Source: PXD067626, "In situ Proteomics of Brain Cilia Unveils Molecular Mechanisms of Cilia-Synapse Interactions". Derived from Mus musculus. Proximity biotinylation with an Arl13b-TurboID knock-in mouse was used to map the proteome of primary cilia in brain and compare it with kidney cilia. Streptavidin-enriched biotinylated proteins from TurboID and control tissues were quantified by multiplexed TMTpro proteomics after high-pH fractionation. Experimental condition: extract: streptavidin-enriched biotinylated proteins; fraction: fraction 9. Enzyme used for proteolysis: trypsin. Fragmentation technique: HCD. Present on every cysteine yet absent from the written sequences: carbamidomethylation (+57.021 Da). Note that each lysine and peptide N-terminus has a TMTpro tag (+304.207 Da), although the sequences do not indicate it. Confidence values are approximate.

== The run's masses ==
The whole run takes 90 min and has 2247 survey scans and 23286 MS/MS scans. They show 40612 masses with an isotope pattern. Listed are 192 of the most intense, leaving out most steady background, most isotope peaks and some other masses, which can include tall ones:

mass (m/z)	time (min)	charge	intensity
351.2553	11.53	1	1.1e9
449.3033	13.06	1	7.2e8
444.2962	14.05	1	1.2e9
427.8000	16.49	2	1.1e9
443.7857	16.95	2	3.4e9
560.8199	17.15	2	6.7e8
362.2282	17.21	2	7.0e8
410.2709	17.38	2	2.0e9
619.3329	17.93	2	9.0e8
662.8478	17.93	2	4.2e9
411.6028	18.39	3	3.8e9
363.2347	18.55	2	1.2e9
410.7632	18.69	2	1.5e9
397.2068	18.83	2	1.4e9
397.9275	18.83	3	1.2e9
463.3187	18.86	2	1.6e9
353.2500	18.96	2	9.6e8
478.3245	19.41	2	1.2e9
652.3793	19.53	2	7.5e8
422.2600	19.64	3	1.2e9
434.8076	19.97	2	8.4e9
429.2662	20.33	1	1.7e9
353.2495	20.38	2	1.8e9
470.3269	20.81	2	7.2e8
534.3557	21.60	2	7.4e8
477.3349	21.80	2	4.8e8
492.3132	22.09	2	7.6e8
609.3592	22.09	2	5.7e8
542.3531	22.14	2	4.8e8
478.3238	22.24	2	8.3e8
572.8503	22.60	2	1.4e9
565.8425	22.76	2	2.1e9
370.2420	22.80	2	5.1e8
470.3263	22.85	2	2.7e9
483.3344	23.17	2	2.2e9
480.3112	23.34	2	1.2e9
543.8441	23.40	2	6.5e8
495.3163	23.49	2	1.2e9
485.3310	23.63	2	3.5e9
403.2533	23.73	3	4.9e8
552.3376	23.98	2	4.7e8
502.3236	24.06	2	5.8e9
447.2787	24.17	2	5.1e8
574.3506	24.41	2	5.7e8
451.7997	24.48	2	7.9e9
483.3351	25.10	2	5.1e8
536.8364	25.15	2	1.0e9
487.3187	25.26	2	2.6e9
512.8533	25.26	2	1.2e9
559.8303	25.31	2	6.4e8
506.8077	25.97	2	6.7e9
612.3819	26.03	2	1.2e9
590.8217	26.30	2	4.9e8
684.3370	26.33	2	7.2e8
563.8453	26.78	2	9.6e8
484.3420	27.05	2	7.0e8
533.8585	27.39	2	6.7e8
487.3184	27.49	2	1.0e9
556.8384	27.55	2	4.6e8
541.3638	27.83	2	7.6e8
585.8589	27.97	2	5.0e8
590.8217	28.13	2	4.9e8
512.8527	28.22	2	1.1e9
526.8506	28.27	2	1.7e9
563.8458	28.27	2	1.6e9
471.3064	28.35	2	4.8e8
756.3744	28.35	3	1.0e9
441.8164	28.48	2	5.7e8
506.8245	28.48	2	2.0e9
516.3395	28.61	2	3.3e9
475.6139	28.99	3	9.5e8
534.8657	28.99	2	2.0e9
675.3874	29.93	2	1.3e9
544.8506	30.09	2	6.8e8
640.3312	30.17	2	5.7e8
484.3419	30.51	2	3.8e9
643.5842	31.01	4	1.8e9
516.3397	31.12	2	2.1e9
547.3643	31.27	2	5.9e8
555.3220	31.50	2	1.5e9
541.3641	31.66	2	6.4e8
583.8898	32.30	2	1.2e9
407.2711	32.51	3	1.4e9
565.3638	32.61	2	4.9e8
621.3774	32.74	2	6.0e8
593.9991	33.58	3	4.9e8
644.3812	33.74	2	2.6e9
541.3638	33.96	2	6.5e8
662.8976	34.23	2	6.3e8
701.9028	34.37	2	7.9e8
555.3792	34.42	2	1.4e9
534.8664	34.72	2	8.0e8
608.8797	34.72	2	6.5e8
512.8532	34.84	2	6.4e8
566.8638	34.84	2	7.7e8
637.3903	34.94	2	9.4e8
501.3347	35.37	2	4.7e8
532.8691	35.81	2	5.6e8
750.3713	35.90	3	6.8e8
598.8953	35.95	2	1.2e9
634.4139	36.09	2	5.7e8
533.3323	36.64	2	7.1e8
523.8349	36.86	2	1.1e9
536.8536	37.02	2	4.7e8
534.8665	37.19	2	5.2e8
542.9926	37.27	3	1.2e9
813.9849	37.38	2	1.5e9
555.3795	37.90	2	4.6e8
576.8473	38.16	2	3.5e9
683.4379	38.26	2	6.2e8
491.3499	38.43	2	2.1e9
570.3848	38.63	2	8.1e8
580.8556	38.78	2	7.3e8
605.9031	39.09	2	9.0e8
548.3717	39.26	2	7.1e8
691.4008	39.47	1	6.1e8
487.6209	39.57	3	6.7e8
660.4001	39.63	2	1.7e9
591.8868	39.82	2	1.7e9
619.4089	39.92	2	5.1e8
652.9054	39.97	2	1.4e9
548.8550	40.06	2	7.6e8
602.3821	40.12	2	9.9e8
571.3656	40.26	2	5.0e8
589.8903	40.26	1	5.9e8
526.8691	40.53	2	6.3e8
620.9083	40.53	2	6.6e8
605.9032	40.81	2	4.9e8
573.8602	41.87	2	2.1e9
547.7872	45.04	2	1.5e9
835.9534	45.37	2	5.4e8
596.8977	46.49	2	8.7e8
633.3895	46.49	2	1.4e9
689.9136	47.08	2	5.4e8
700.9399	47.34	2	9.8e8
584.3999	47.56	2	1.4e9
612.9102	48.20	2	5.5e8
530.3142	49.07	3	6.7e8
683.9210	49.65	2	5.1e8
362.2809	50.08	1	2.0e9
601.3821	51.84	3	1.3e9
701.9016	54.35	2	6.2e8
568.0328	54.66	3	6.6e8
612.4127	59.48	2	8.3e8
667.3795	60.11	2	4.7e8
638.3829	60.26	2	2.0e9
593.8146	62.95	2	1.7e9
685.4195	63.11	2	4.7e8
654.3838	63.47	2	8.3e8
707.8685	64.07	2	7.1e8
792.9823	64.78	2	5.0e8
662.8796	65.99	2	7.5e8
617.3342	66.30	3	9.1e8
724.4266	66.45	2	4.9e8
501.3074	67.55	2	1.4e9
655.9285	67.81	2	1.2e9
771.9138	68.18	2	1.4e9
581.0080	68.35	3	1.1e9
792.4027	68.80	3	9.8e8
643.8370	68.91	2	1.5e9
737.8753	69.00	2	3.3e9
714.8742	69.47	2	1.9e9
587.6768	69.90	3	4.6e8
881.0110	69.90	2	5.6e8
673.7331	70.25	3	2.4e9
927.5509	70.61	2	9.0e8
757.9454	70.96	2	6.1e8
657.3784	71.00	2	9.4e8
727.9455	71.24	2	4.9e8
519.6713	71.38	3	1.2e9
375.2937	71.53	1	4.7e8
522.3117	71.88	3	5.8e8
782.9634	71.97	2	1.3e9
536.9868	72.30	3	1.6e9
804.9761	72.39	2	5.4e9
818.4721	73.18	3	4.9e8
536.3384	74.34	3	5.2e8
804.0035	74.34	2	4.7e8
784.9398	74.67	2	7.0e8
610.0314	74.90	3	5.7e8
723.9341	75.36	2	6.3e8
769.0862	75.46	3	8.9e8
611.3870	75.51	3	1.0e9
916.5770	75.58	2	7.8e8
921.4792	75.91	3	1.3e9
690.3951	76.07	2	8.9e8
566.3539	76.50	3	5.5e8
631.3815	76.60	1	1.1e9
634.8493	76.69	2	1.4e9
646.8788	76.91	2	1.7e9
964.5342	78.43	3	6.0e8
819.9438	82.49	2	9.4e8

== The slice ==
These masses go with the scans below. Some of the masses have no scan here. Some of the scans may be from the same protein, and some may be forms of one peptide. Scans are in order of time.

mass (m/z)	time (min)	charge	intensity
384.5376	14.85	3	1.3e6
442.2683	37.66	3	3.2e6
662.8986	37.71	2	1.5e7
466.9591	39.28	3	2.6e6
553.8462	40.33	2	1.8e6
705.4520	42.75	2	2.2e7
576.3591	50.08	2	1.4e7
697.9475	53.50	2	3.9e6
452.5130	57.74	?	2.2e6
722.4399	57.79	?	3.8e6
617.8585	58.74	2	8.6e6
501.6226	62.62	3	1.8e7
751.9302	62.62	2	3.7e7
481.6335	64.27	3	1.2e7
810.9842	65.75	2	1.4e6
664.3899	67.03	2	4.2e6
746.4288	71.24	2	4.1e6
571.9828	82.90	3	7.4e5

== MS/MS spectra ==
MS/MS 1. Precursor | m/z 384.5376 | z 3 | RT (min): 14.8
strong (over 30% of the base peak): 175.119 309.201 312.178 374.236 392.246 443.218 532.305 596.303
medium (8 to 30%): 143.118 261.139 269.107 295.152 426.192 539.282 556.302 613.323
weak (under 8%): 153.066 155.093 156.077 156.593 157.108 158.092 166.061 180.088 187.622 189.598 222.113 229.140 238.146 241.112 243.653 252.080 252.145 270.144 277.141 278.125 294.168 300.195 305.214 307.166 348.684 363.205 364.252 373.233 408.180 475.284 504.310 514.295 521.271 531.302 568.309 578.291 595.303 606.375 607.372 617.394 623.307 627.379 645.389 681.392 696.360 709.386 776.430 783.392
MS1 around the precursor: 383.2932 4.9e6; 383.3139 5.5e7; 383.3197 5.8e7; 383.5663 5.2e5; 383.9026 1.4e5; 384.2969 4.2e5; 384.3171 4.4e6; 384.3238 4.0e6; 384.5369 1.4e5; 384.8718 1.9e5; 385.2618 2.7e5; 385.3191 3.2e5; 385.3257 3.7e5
Interpretation: SM(ox)GIMHR
Confidence: near certain, 99%
Protein: Casein kinase II subunit alpha (Csnk2a1, Q60737)
Annotated peaks: y3 443.218; y1 175.119; b3 596.303; b1 392.246; y2 312.178; b3-CH4SO 532.305; y5 613.323; int(MH) 269.107; b2 539.282; y4 556.302; y2-NH3 295.152; y3-NH3 426.192; y1-NH3 158.092; cleaved tag 305.214; a1 364.252; y2²⁺ 156.593; b2-CH4SO 475.284; b4-CH4SO 645.389; b4 709.386; y3²⁺ 222.113; y6-CH4SO 696.360; y2-H2O 294.168; a3 568.309; a4 681.392; p-CH4SO³⁺ 363.205; b3-H2O 578.291; int(MH-CO) 241.112; y1-H2O 157.108; y4-NH3²⁺ 270.144; y5²⁺ 307.166; b5-CH4SO 776.430; b2-H2O 521.271

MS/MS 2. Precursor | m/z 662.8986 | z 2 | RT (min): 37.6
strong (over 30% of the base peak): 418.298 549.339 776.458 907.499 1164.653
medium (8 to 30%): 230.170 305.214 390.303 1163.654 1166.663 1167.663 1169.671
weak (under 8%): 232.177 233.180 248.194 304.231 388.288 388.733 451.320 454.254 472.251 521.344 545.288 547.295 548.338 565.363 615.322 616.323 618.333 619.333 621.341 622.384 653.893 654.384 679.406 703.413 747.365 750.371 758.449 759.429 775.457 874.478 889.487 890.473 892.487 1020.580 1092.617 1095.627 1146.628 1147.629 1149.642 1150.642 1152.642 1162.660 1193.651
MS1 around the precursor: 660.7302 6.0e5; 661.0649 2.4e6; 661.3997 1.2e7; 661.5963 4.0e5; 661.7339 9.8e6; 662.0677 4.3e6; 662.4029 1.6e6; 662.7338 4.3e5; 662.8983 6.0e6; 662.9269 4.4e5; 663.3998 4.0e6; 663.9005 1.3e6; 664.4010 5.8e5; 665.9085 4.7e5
Interpretation: LMPGGNK
Confidence: near certain, 99%
Protein: 6-phosphogluconate dehydrogenase, decarboxylating (Pgd, Q9DCD0)
Annotated peaks: y5 776.458; b2 549.339; b1 418.298; y6 907.499; a1 390.303; cleaved tag 305.214; y4 679.406; y1 451.320; a2 521.344; b6 874.478; y3 622.384; p-NH3²⁺ 654.384; y2 565.363; y6²⁺ 454.254; b4 703.413; y5²⁺ 388.733; y5-NH3 759.429; y2-NH3 548.338; p-H2O²⁺ 653.893; y6-NH3 890.473

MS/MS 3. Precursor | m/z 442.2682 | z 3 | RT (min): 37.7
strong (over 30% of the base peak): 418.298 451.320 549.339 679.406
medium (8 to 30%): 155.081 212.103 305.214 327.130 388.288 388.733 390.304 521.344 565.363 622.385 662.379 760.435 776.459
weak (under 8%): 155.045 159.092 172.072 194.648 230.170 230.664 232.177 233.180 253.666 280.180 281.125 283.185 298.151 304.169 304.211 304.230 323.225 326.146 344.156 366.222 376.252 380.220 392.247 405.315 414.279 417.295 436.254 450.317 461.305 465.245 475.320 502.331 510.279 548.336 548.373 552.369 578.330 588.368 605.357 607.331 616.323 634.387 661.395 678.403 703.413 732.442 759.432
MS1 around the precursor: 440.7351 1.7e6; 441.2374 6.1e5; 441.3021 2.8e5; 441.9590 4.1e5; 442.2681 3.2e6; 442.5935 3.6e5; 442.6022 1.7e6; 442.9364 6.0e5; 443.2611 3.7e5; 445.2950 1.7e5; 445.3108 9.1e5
The same neutral mass as scan 2, at another charge and at about the same time. Shared peaks include that scan's b2, b4, y1, y2, y3, y4, y5 and y5²⁺.
Interpretation: LMPGGNK
Confidence: near certain, 99%
Protein: 6-phosphogluconate dehydrogenase, decarboxylating (Pgd, Q9DCD0)
Annotated peaks: b2 549.339; b1 418.298; y4 679.406; y1 451.320; cleaved tag 305.214; y5²⁺ 388.733; a1 390.304; int(PG) 155.081; y3 622.385; y2 565.363; int(PGG) 212.103; a2 521.344; y4-NH3 662.379; y5 776.459; b5 760.435; y2-NH3 548.336; b4 703.413; y5-NH3²⁺ 380.220; int(PGGN) 326.146; y3-NH3 605.357; y5-NH3 759.432; int(GN) 172.072; y2²⁺ 283.185; y4-H2O 661.395; a5 732.442

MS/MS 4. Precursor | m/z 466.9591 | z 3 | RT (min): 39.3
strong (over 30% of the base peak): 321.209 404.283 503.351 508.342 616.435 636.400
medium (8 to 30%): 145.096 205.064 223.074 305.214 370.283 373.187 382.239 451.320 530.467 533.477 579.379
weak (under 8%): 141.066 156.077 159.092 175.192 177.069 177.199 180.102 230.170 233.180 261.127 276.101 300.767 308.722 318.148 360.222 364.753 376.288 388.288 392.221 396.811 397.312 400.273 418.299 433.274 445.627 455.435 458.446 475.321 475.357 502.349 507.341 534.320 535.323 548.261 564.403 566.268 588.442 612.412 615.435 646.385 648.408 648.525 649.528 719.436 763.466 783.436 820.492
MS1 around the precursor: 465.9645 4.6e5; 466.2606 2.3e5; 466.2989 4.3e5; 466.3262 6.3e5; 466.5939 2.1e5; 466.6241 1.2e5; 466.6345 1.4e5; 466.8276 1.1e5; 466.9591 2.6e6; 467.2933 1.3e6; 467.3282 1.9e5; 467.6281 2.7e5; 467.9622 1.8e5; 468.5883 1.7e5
Interpretation: VVIM(ox)GAGK
Confidence: near certain, 99%
Protein: Neutral alpha-glucosidase AB (Ganab, Q8BHN3)
Annotated peaks: y2 508.342; b3 616.435; b2 503.351; y4 636.400; b1 404.283; y1 451.320; int(M(ox)G) 205.064; y3 579.379; cleaved tag 305.214; int(M(ox)G-CO) 177.069; a1 376.288; b5 820.492; b4 763.466; y5 783.436; int(M(ox)GA) 276.101; y5-CH4SO²⁺ 360.222; y5-CH4SO 719.436; int(IM(ox)) 261.127; int(IM(ox)G) 318.148; a3 588.442; p-CH4SO³⁺ 445.627; y5²⁺ 392.221; a2 475.357

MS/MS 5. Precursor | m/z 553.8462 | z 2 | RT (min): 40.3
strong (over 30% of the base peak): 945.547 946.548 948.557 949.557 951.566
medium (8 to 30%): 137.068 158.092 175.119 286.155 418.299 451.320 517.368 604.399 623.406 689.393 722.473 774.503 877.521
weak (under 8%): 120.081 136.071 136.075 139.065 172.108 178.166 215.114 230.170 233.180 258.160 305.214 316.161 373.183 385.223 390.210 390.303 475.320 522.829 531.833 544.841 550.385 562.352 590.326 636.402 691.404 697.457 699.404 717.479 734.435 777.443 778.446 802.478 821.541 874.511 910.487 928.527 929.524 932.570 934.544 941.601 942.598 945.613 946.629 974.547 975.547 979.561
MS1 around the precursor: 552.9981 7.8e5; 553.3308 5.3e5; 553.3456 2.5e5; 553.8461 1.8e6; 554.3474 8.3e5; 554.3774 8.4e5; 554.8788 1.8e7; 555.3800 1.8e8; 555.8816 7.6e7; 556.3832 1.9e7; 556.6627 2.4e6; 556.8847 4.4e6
Interpretation: IVSLGTGR
Confidence: near certain, 99%
Protein: Calcium-independent phospholipase A2-gamma (Pnpla8, Q8K1N1)
Annotated peaks: y7 689.393; b1 418.299; y1 175.119; b2 517.368; y1-NH3 158.092; b5 774.503; b3 604.399; p-H2O²⁺ 544.841; a1 390.303; b4 717.479; cleaved tag 305.214; y2-NH3 215.114; y6 590.326; y4-NH3 373.183; b7 932.570; y3-NH3 316.161; y4 390.210

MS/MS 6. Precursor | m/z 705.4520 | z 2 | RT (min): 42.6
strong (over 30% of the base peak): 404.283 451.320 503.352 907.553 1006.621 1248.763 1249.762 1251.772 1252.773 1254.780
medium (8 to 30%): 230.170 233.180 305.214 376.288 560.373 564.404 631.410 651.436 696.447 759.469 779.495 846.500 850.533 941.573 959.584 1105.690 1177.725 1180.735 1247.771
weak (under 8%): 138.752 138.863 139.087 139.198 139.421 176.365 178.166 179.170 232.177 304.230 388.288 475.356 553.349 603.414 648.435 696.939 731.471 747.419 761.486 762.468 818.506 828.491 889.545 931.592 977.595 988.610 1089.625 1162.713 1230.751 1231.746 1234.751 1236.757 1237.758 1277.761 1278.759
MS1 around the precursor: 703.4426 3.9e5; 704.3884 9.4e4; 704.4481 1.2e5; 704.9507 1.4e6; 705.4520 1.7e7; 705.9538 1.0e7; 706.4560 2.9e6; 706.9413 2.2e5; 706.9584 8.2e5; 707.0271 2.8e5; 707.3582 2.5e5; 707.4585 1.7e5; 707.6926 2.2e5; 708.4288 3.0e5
Interpretation: VVGAQSLK
Confidence: near certain, 99%
Protein: 6-phosphogluconate dehydrogenase, decarboxylating (Pgd, Q9DCD0)
Annotated peaks: b1 404.283; y7 1006.621; y6 907.553; y1 451.320; b2 503.352; y3 651.436; b5 759.469; a1 376.288; b6 846.500; b4 631.410; b7 959.584; cleaved tag 305.214; y4 779.495; y2 564.404; b3 560.373; y5 850.533; p-H2O²⁺ 696.447; b7-H2O 941.573; y4-NH3 762.468; p-NH3²⁺ 696.939; a4 603.414; a2 475.356; a7 931.592; b6-H2O 828.491; y4-H2O 761.486; a5 731.471; y7-H2O 988.610; a6 818.506; y6-H2O 889.545

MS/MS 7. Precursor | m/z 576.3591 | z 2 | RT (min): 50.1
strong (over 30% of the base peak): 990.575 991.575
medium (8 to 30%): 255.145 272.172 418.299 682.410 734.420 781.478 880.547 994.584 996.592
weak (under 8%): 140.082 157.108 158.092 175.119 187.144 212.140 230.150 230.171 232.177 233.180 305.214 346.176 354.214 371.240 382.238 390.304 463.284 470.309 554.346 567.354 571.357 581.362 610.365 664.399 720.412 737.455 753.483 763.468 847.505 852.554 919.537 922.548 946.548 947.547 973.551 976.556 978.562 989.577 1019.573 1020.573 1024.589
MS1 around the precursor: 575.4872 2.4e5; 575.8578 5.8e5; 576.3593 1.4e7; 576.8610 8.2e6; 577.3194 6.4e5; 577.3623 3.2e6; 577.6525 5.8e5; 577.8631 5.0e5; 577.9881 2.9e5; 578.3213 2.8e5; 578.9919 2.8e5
Interpretation: LYTVVPR
Confidence: near certain, 99%
Protein: Isoleucine--tRNA ligase, cytoplasmic (Iars1, Q8BU30)
Annotated peaks: b5 880.547; b4 781.478; y2-NH3 255.145; b3 682.410; y2 272.172; y6 734.420; b1 418.299; y1 175.119; b2 581.362; y5 571.357; b3-H2O 664.399; b4-H2O 763.468; p-H2O²⁺ 567.354; a1 390.304; a4 753.483; cleaved tag 305.214; y1-NH3 158.092; y3 371.240; y4 470.309; y3-NH3 354.214; a5 852.554; y1-H2O 157.108

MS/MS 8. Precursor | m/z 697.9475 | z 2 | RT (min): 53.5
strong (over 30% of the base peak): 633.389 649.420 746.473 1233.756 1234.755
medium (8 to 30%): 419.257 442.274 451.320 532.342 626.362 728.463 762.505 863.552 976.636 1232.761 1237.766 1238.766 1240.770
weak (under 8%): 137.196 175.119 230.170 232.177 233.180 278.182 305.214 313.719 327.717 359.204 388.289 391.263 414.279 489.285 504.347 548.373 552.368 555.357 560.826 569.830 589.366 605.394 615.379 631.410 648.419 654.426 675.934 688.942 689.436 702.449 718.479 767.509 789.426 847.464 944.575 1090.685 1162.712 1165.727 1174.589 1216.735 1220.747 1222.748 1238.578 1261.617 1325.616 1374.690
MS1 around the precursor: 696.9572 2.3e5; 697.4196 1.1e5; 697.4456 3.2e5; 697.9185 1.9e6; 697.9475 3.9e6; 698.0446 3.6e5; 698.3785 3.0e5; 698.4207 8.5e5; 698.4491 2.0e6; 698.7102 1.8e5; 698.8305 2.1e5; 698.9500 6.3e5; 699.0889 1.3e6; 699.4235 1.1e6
Interpretation: NLTLPTK
Confidence: near certain, 99%
Protein: MAP kinase-activating death domain protein (Madd, Q80U28)
Annotated peaks: y3 649.420; b4 746.473; b3 633.389; b1 419.257; y4 762.505; y5 863.552; b2 532.342; y1 451.320; b4-H2O 728.463; y6 976.636; p-NH3²⁺ 689.436; a4 718.479; cleaved tag 305.214; b3-H2O 615.379; p-H2O²⁺ 688.942; a2 504.347; b6 944.575; a3 605.394; y2 552.368; y3-H2O 631.410; a1 391.263

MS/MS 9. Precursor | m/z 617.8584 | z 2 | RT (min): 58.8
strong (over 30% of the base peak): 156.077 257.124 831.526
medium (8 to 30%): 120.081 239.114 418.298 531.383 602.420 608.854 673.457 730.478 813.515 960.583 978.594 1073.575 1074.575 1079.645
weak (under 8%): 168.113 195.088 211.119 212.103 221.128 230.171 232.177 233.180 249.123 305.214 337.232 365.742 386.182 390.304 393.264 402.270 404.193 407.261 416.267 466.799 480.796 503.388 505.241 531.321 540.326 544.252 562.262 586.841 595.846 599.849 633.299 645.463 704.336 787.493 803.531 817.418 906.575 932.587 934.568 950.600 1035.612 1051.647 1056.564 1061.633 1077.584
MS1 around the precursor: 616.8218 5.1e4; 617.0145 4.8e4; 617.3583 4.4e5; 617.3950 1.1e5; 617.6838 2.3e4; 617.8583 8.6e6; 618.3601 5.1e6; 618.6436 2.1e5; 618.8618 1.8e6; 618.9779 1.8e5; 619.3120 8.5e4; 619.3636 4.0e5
Interpretation: LLAAGTFTH
Confidence: near certain, 99%
Protein: Isoleucine--tRNA ligase, cytoplasmic (Iars1, Q8BU30)
Annotated peaks: y1 156.077; y2 257.124; b6 831.526; b8 1079.645; F immonium 120.081; b3 602.420; b4 673.457; b5 730.478; p-H2O²⁺ 608.854; b6-H2O 813.515; b7 978.594; b2 531.383; b1 418.298; y2-H2O 239.114; b7-H2O 960.583; a7 950.600; b8-H2O 1061.633; y3 404.193; y6 633.299; a6 803.531; y5 562.262; a1 390.304; a8 1051.647; y7 704.336; y8 817.418; int(TF) 249.123; cleaved tag 305.214; y4 505.241; int(TF-CO) 221.128; y3-H2O 386.182; a2 503.388; y5-H2O 544.252; a4 645.463

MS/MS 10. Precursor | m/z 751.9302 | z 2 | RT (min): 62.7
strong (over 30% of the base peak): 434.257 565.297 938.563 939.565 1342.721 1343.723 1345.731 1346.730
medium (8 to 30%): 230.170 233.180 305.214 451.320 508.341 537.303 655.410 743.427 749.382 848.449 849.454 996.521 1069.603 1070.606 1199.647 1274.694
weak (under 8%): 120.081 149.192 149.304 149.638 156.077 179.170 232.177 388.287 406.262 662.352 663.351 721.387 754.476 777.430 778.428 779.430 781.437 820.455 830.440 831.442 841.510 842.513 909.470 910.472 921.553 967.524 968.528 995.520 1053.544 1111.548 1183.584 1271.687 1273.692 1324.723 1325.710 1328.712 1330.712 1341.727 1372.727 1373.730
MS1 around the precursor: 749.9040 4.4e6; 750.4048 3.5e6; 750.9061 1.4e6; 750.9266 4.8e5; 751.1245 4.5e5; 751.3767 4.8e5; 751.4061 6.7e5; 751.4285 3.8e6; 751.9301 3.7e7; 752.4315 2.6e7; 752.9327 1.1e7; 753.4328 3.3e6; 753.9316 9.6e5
Interpretation: EMPSVFGK
Confidence: near certain, 99%
Protein: EH domain-containing protein 3 (Ehd3, Q9QXY6)
Annotated peaks: b1 434.257; b2 565.297; y6 938.563; y2 508.341; y3 655.410; b5 848.449; cleaved tag 305.214; b4 749.382; y1 451.320; a2 537.303; y7 1069.603; a1 406.262; y4 754.476; b6 995.520; a5 820.455; y5 841.510; b5-H2O 830.440; F immonium 120.081; b3 662.352; a4 721.387; a6 967.524

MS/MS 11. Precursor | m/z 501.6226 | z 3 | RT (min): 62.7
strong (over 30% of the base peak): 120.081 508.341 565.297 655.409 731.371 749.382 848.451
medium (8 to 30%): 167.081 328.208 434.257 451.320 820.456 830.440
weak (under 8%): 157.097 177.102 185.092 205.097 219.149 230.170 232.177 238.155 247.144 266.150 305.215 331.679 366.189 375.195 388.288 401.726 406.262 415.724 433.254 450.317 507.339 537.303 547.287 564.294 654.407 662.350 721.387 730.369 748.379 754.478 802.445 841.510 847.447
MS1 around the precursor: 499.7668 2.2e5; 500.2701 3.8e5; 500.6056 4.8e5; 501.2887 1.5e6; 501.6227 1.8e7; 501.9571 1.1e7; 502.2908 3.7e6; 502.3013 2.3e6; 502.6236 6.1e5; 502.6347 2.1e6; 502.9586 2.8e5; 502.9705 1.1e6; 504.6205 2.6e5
The same neutral mass as scan 10, in a different charge state and at about the same time. Recurring here: scan 10's b3, b4, b5, y1, y2, y3, y4 and y5.
Interpretation: EMPSVFGK
Confidence: near certain, 99%
Protein: EH domain-containing protein 3 (Ehd3, Q9QXY6)
Annotated peaks: F immonium 120.081; y2 508.341; b4-H2O 731.371; y3 655.409; b2 565.297; b4 749.382; b5 848.451; b1 434.257; y1 451.320; a5 820.456; b5-H2O 830.440; y3²⁺ 328.208; int(PS-H2O) 167.081; a4 721.387; int(FG) 205.097; int(FG-CO) 177.102; a2 537.303; int(VF-CO) 219.149; y4 754.478; cleaved tag 305.215; y5 841.510; int(PS) 185.092; b3 662.350; int(PS-CO) 157.097; int(VF) 247.144; a1 406.262; b2-H2O 547.287

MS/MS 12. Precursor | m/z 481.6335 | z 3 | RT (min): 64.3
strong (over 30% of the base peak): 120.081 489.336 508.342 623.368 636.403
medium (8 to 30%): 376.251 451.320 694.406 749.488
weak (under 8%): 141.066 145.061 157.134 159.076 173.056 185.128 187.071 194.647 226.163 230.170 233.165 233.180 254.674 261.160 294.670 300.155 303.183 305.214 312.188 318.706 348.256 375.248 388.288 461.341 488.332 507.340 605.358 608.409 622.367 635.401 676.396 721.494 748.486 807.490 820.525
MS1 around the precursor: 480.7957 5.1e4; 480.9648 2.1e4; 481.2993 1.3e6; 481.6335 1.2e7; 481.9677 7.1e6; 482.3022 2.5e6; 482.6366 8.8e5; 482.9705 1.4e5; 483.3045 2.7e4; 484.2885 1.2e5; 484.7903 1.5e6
Interpretation: AIFLADGK
Confidence: near certain, 99%
Protein: Coronin-1B (Coro1b, Q9WUM3)
Annotated peaks: b3 636.403; y3 623.368; b2 489.336; y2 508.342; F immonium 120.081; b4 749.488; y4 694.406; b1 376.251; y1 451.320; y3-H2O 605.358; a3 608.409; y4-H2O 676.396; int(AD) 187.071; cleaved tag 305.214; int(AD-CO) 159.076; int(LA-CO) 157.134; b5 820.525; a4 721.494; a2 461.341; int(LA) 185.128; int(LAD) 300.155; int(IF-CO) 233.165; y5 807.490; y2²⁺ 254.674; a1 348.256; int(IF) 261.160; int(DG) 173.056; y1²⁺ 226.163; int(DG-CO) 145.061; y3²⁺ 312.188; y3-H2O²⁺ 303.183

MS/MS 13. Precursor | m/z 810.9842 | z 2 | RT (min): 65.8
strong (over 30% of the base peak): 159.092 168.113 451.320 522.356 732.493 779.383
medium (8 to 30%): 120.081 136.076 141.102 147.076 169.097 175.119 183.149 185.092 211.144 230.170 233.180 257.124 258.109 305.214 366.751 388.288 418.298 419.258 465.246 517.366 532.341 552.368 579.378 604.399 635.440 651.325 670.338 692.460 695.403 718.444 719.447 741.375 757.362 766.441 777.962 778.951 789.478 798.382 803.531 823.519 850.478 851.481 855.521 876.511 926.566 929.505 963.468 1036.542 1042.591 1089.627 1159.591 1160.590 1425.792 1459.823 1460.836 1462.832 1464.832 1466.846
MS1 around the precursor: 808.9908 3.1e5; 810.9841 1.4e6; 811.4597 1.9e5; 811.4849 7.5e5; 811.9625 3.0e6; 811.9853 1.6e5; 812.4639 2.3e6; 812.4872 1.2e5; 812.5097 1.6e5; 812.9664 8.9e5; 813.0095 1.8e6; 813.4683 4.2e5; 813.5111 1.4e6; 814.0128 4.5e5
Interpretation: NLYAYIQK
Confidence: near certain, 99%
Protein: Receptor-type tyrosine-protein phosphatase delta (Ptprd, Q64487)
Annotated peaks: y1 451.320; cleaved tag 305.214; b2 532.341; b5 929.505; b4 766.441; b1 419.258; b3 695.403; b6 1042.591; y5 926.566; y2 579.378; Y immonium 136.076; y4 855.521; y6 1089.627; y3 692.460

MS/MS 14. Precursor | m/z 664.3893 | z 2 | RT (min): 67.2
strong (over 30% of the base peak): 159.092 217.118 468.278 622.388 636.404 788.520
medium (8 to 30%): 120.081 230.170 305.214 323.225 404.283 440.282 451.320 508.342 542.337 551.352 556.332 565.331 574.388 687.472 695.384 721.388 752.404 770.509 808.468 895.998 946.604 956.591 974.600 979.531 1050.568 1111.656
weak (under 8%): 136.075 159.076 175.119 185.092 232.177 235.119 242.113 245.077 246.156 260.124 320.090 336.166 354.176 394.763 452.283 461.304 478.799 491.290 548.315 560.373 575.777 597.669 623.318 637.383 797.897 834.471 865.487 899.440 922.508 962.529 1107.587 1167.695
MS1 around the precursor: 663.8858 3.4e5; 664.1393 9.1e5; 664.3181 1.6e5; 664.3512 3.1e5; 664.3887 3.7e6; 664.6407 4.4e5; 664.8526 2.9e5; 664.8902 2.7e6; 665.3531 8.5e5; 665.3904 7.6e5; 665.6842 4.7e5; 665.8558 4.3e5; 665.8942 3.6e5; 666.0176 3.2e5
Interpretation: VGIITWHPT
Confidence: near certain, 99%
Protein: Coronin-1B (Coro1b, Q9WUM3)
Annotated peaks: b5 788.520; W immonium 159.092; y2 217.118; b6 974.600; b4 687.472; b5-H2O 770.509; b6-H2O 956.591; b3 574.388; cleaved tag 305.214; a6 946.604; b1 404.283; b7²⁺ 556.332; b7 1111.656; y3 354.176; b2 461.304; y3-H2O 336.166

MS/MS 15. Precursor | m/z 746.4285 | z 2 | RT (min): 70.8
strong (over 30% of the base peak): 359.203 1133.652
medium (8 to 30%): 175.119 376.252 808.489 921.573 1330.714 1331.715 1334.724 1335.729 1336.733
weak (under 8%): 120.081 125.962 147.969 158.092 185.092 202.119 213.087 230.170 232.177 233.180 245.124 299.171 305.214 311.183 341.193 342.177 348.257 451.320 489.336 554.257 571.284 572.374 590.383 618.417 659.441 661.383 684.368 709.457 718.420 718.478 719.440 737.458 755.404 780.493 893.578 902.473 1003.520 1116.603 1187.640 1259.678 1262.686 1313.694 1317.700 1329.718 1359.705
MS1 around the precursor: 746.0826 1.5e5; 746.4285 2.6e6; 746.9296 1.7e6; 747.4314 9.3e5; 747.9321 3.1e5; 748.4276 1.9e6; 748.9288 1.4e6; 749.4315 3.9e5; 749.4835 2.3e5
Interpretation: ALTFALPDPSR
Confidence: near certain, 99%
Protein: MAP kinase-activating death domain protein (Madd, Q80U28)
Annotated peaks: y3 359.203; b8 1133.652; b6 921.573; b5 808.489; y1 175.119; b1 376.252; b2 489.336; b4 737.458; y3-NH3 342.177; y10 1116.603; b3 590.383; y3-H2O 341.193; y9 1003.520; y5 571.284; y5-NH3 554.257; b4-H2O 719.440; y8 902.473; cleaved tag 305.214; y7 755.404; a1 348.257; y6 684.368; a6 893.578; F immonium 120.081; int(PS) 185.092; y2-NH3 245.124; a4 709.457; y1-NH3 158.092; int(PD) 213.087; b3-H2O 572.374; a5 780.493

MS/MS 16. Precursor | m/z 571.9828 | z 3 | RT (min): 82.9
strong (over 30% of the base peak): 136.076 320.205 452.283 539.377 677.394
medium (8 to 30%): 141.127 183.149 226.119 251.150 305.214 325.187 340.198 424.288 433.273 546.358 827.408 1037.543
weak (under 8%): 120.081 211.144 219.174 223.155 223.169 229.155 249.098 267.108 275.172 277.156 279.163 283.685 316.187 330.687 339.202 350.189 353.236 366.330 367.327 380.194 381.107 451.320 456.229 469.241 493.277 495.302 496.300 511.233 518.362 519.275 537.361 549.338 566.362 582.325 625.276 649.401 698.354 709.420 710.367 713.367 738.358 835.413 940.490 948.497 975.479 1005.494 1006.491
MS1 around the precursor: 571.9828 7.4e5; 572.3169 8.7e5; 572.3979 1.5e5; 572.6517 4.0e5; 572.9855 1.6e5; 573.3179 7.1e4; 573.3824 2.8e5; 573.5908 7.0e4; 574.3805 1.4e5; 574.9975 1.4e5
Interpretation: FPQPLNMLEHLA
Confidence: near certain, 99%
Protein: Neutral alpha-glucosidase AB (Ganab, Q8BHN3)
Annotated peaks: b1 452.283; b3 677.394; y4-H2O²⁺ 226.119; y7 827.408; y9 1037.543; cleaved tag 305.214; int(PLN) 325.187; y3 340.198; a1 424.288; F immonium 120.081; int(QPL) 339.202; int(PLNMLE) 698.354; y4 469.241; int(LEH) 380.194; a3 649.401; b2 549.338; int(PLNM) 456.229; y6 713.367; int(LEHL) 493.277; y5 582.325; y9²⁺ 519.275; y8 940.490; int(MLEH) 511.233

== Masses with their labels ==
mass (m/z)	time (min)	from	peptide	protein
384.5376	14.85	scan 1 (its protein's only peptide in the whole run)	SM(ox)GIMHR	Csnk2a1 (rests on one peptide)
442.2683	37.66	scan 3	LMPGGNK	Pgd
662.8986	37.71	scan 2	LMPGGNK	Pgd
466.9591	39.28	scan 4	VVIM(ox)GAGK	Ganab
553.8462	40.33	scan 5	IVSLGTGR	Pnpla8
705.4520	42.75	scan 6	VVGAQSLK	Pgd
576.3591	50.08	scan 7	LYTVVPR	Iars1
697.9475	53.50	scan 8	NLTLPTK	Madd
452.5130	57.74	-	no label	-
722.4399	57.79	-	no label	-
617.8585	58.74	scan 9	LLAAGTFTH	Iars1
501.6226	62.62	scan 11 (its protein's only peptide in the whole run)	EMPSVFGK	Ehd3 (rests on one peptide)
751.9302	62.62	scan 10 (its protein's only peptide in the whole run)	EMPSVFGK	Ehd3 (rests on one peptide)
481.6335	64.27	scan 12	AIFLADGK	Coro1b
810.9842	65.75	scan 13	NLYAYIQK	Ptprd
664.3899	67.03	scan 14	VGIITWHPT	Coro1b
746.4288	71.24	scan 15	ALTFALPDPSR	Madd
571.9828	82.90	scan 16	FPQPLNMLEHLA	Ganab

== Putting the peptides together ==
- Scans 2, 3 and 6: 2 peptides of 6-phosphogluconate dehydrogenase, decarboxylating (Pgd, Q9DCD0). These scans cover residues 52-59 and 141-147 of its 483 residues.
- Scans 4 and 16: 2 peptides of Neutral alpha-glucosidase AB (Ganab, Q8BHN3). These scans cover residues 446-457 and 892-899 of its 944 residues.
- Scans 7 and 9: 2 peptides of Isoleucine--tRNA ligase, cytoplasmic (Iars1, Q8BU30). These scans cover residues 387-395 and 716-722 of its 1262 residues.
- Scans 8 and 15: 2 peptides of MAP kinase-activating death domain protein (Madd, Q80U28). These scans cover residues 278-288 and 864-870 of its 1577 residues.
- Scans 12 and 14: 2 peptides of Coronin-1B (Coro1b, Q9WUM3). These scans cover residues 135-143 and 226-233 of its 484 residues.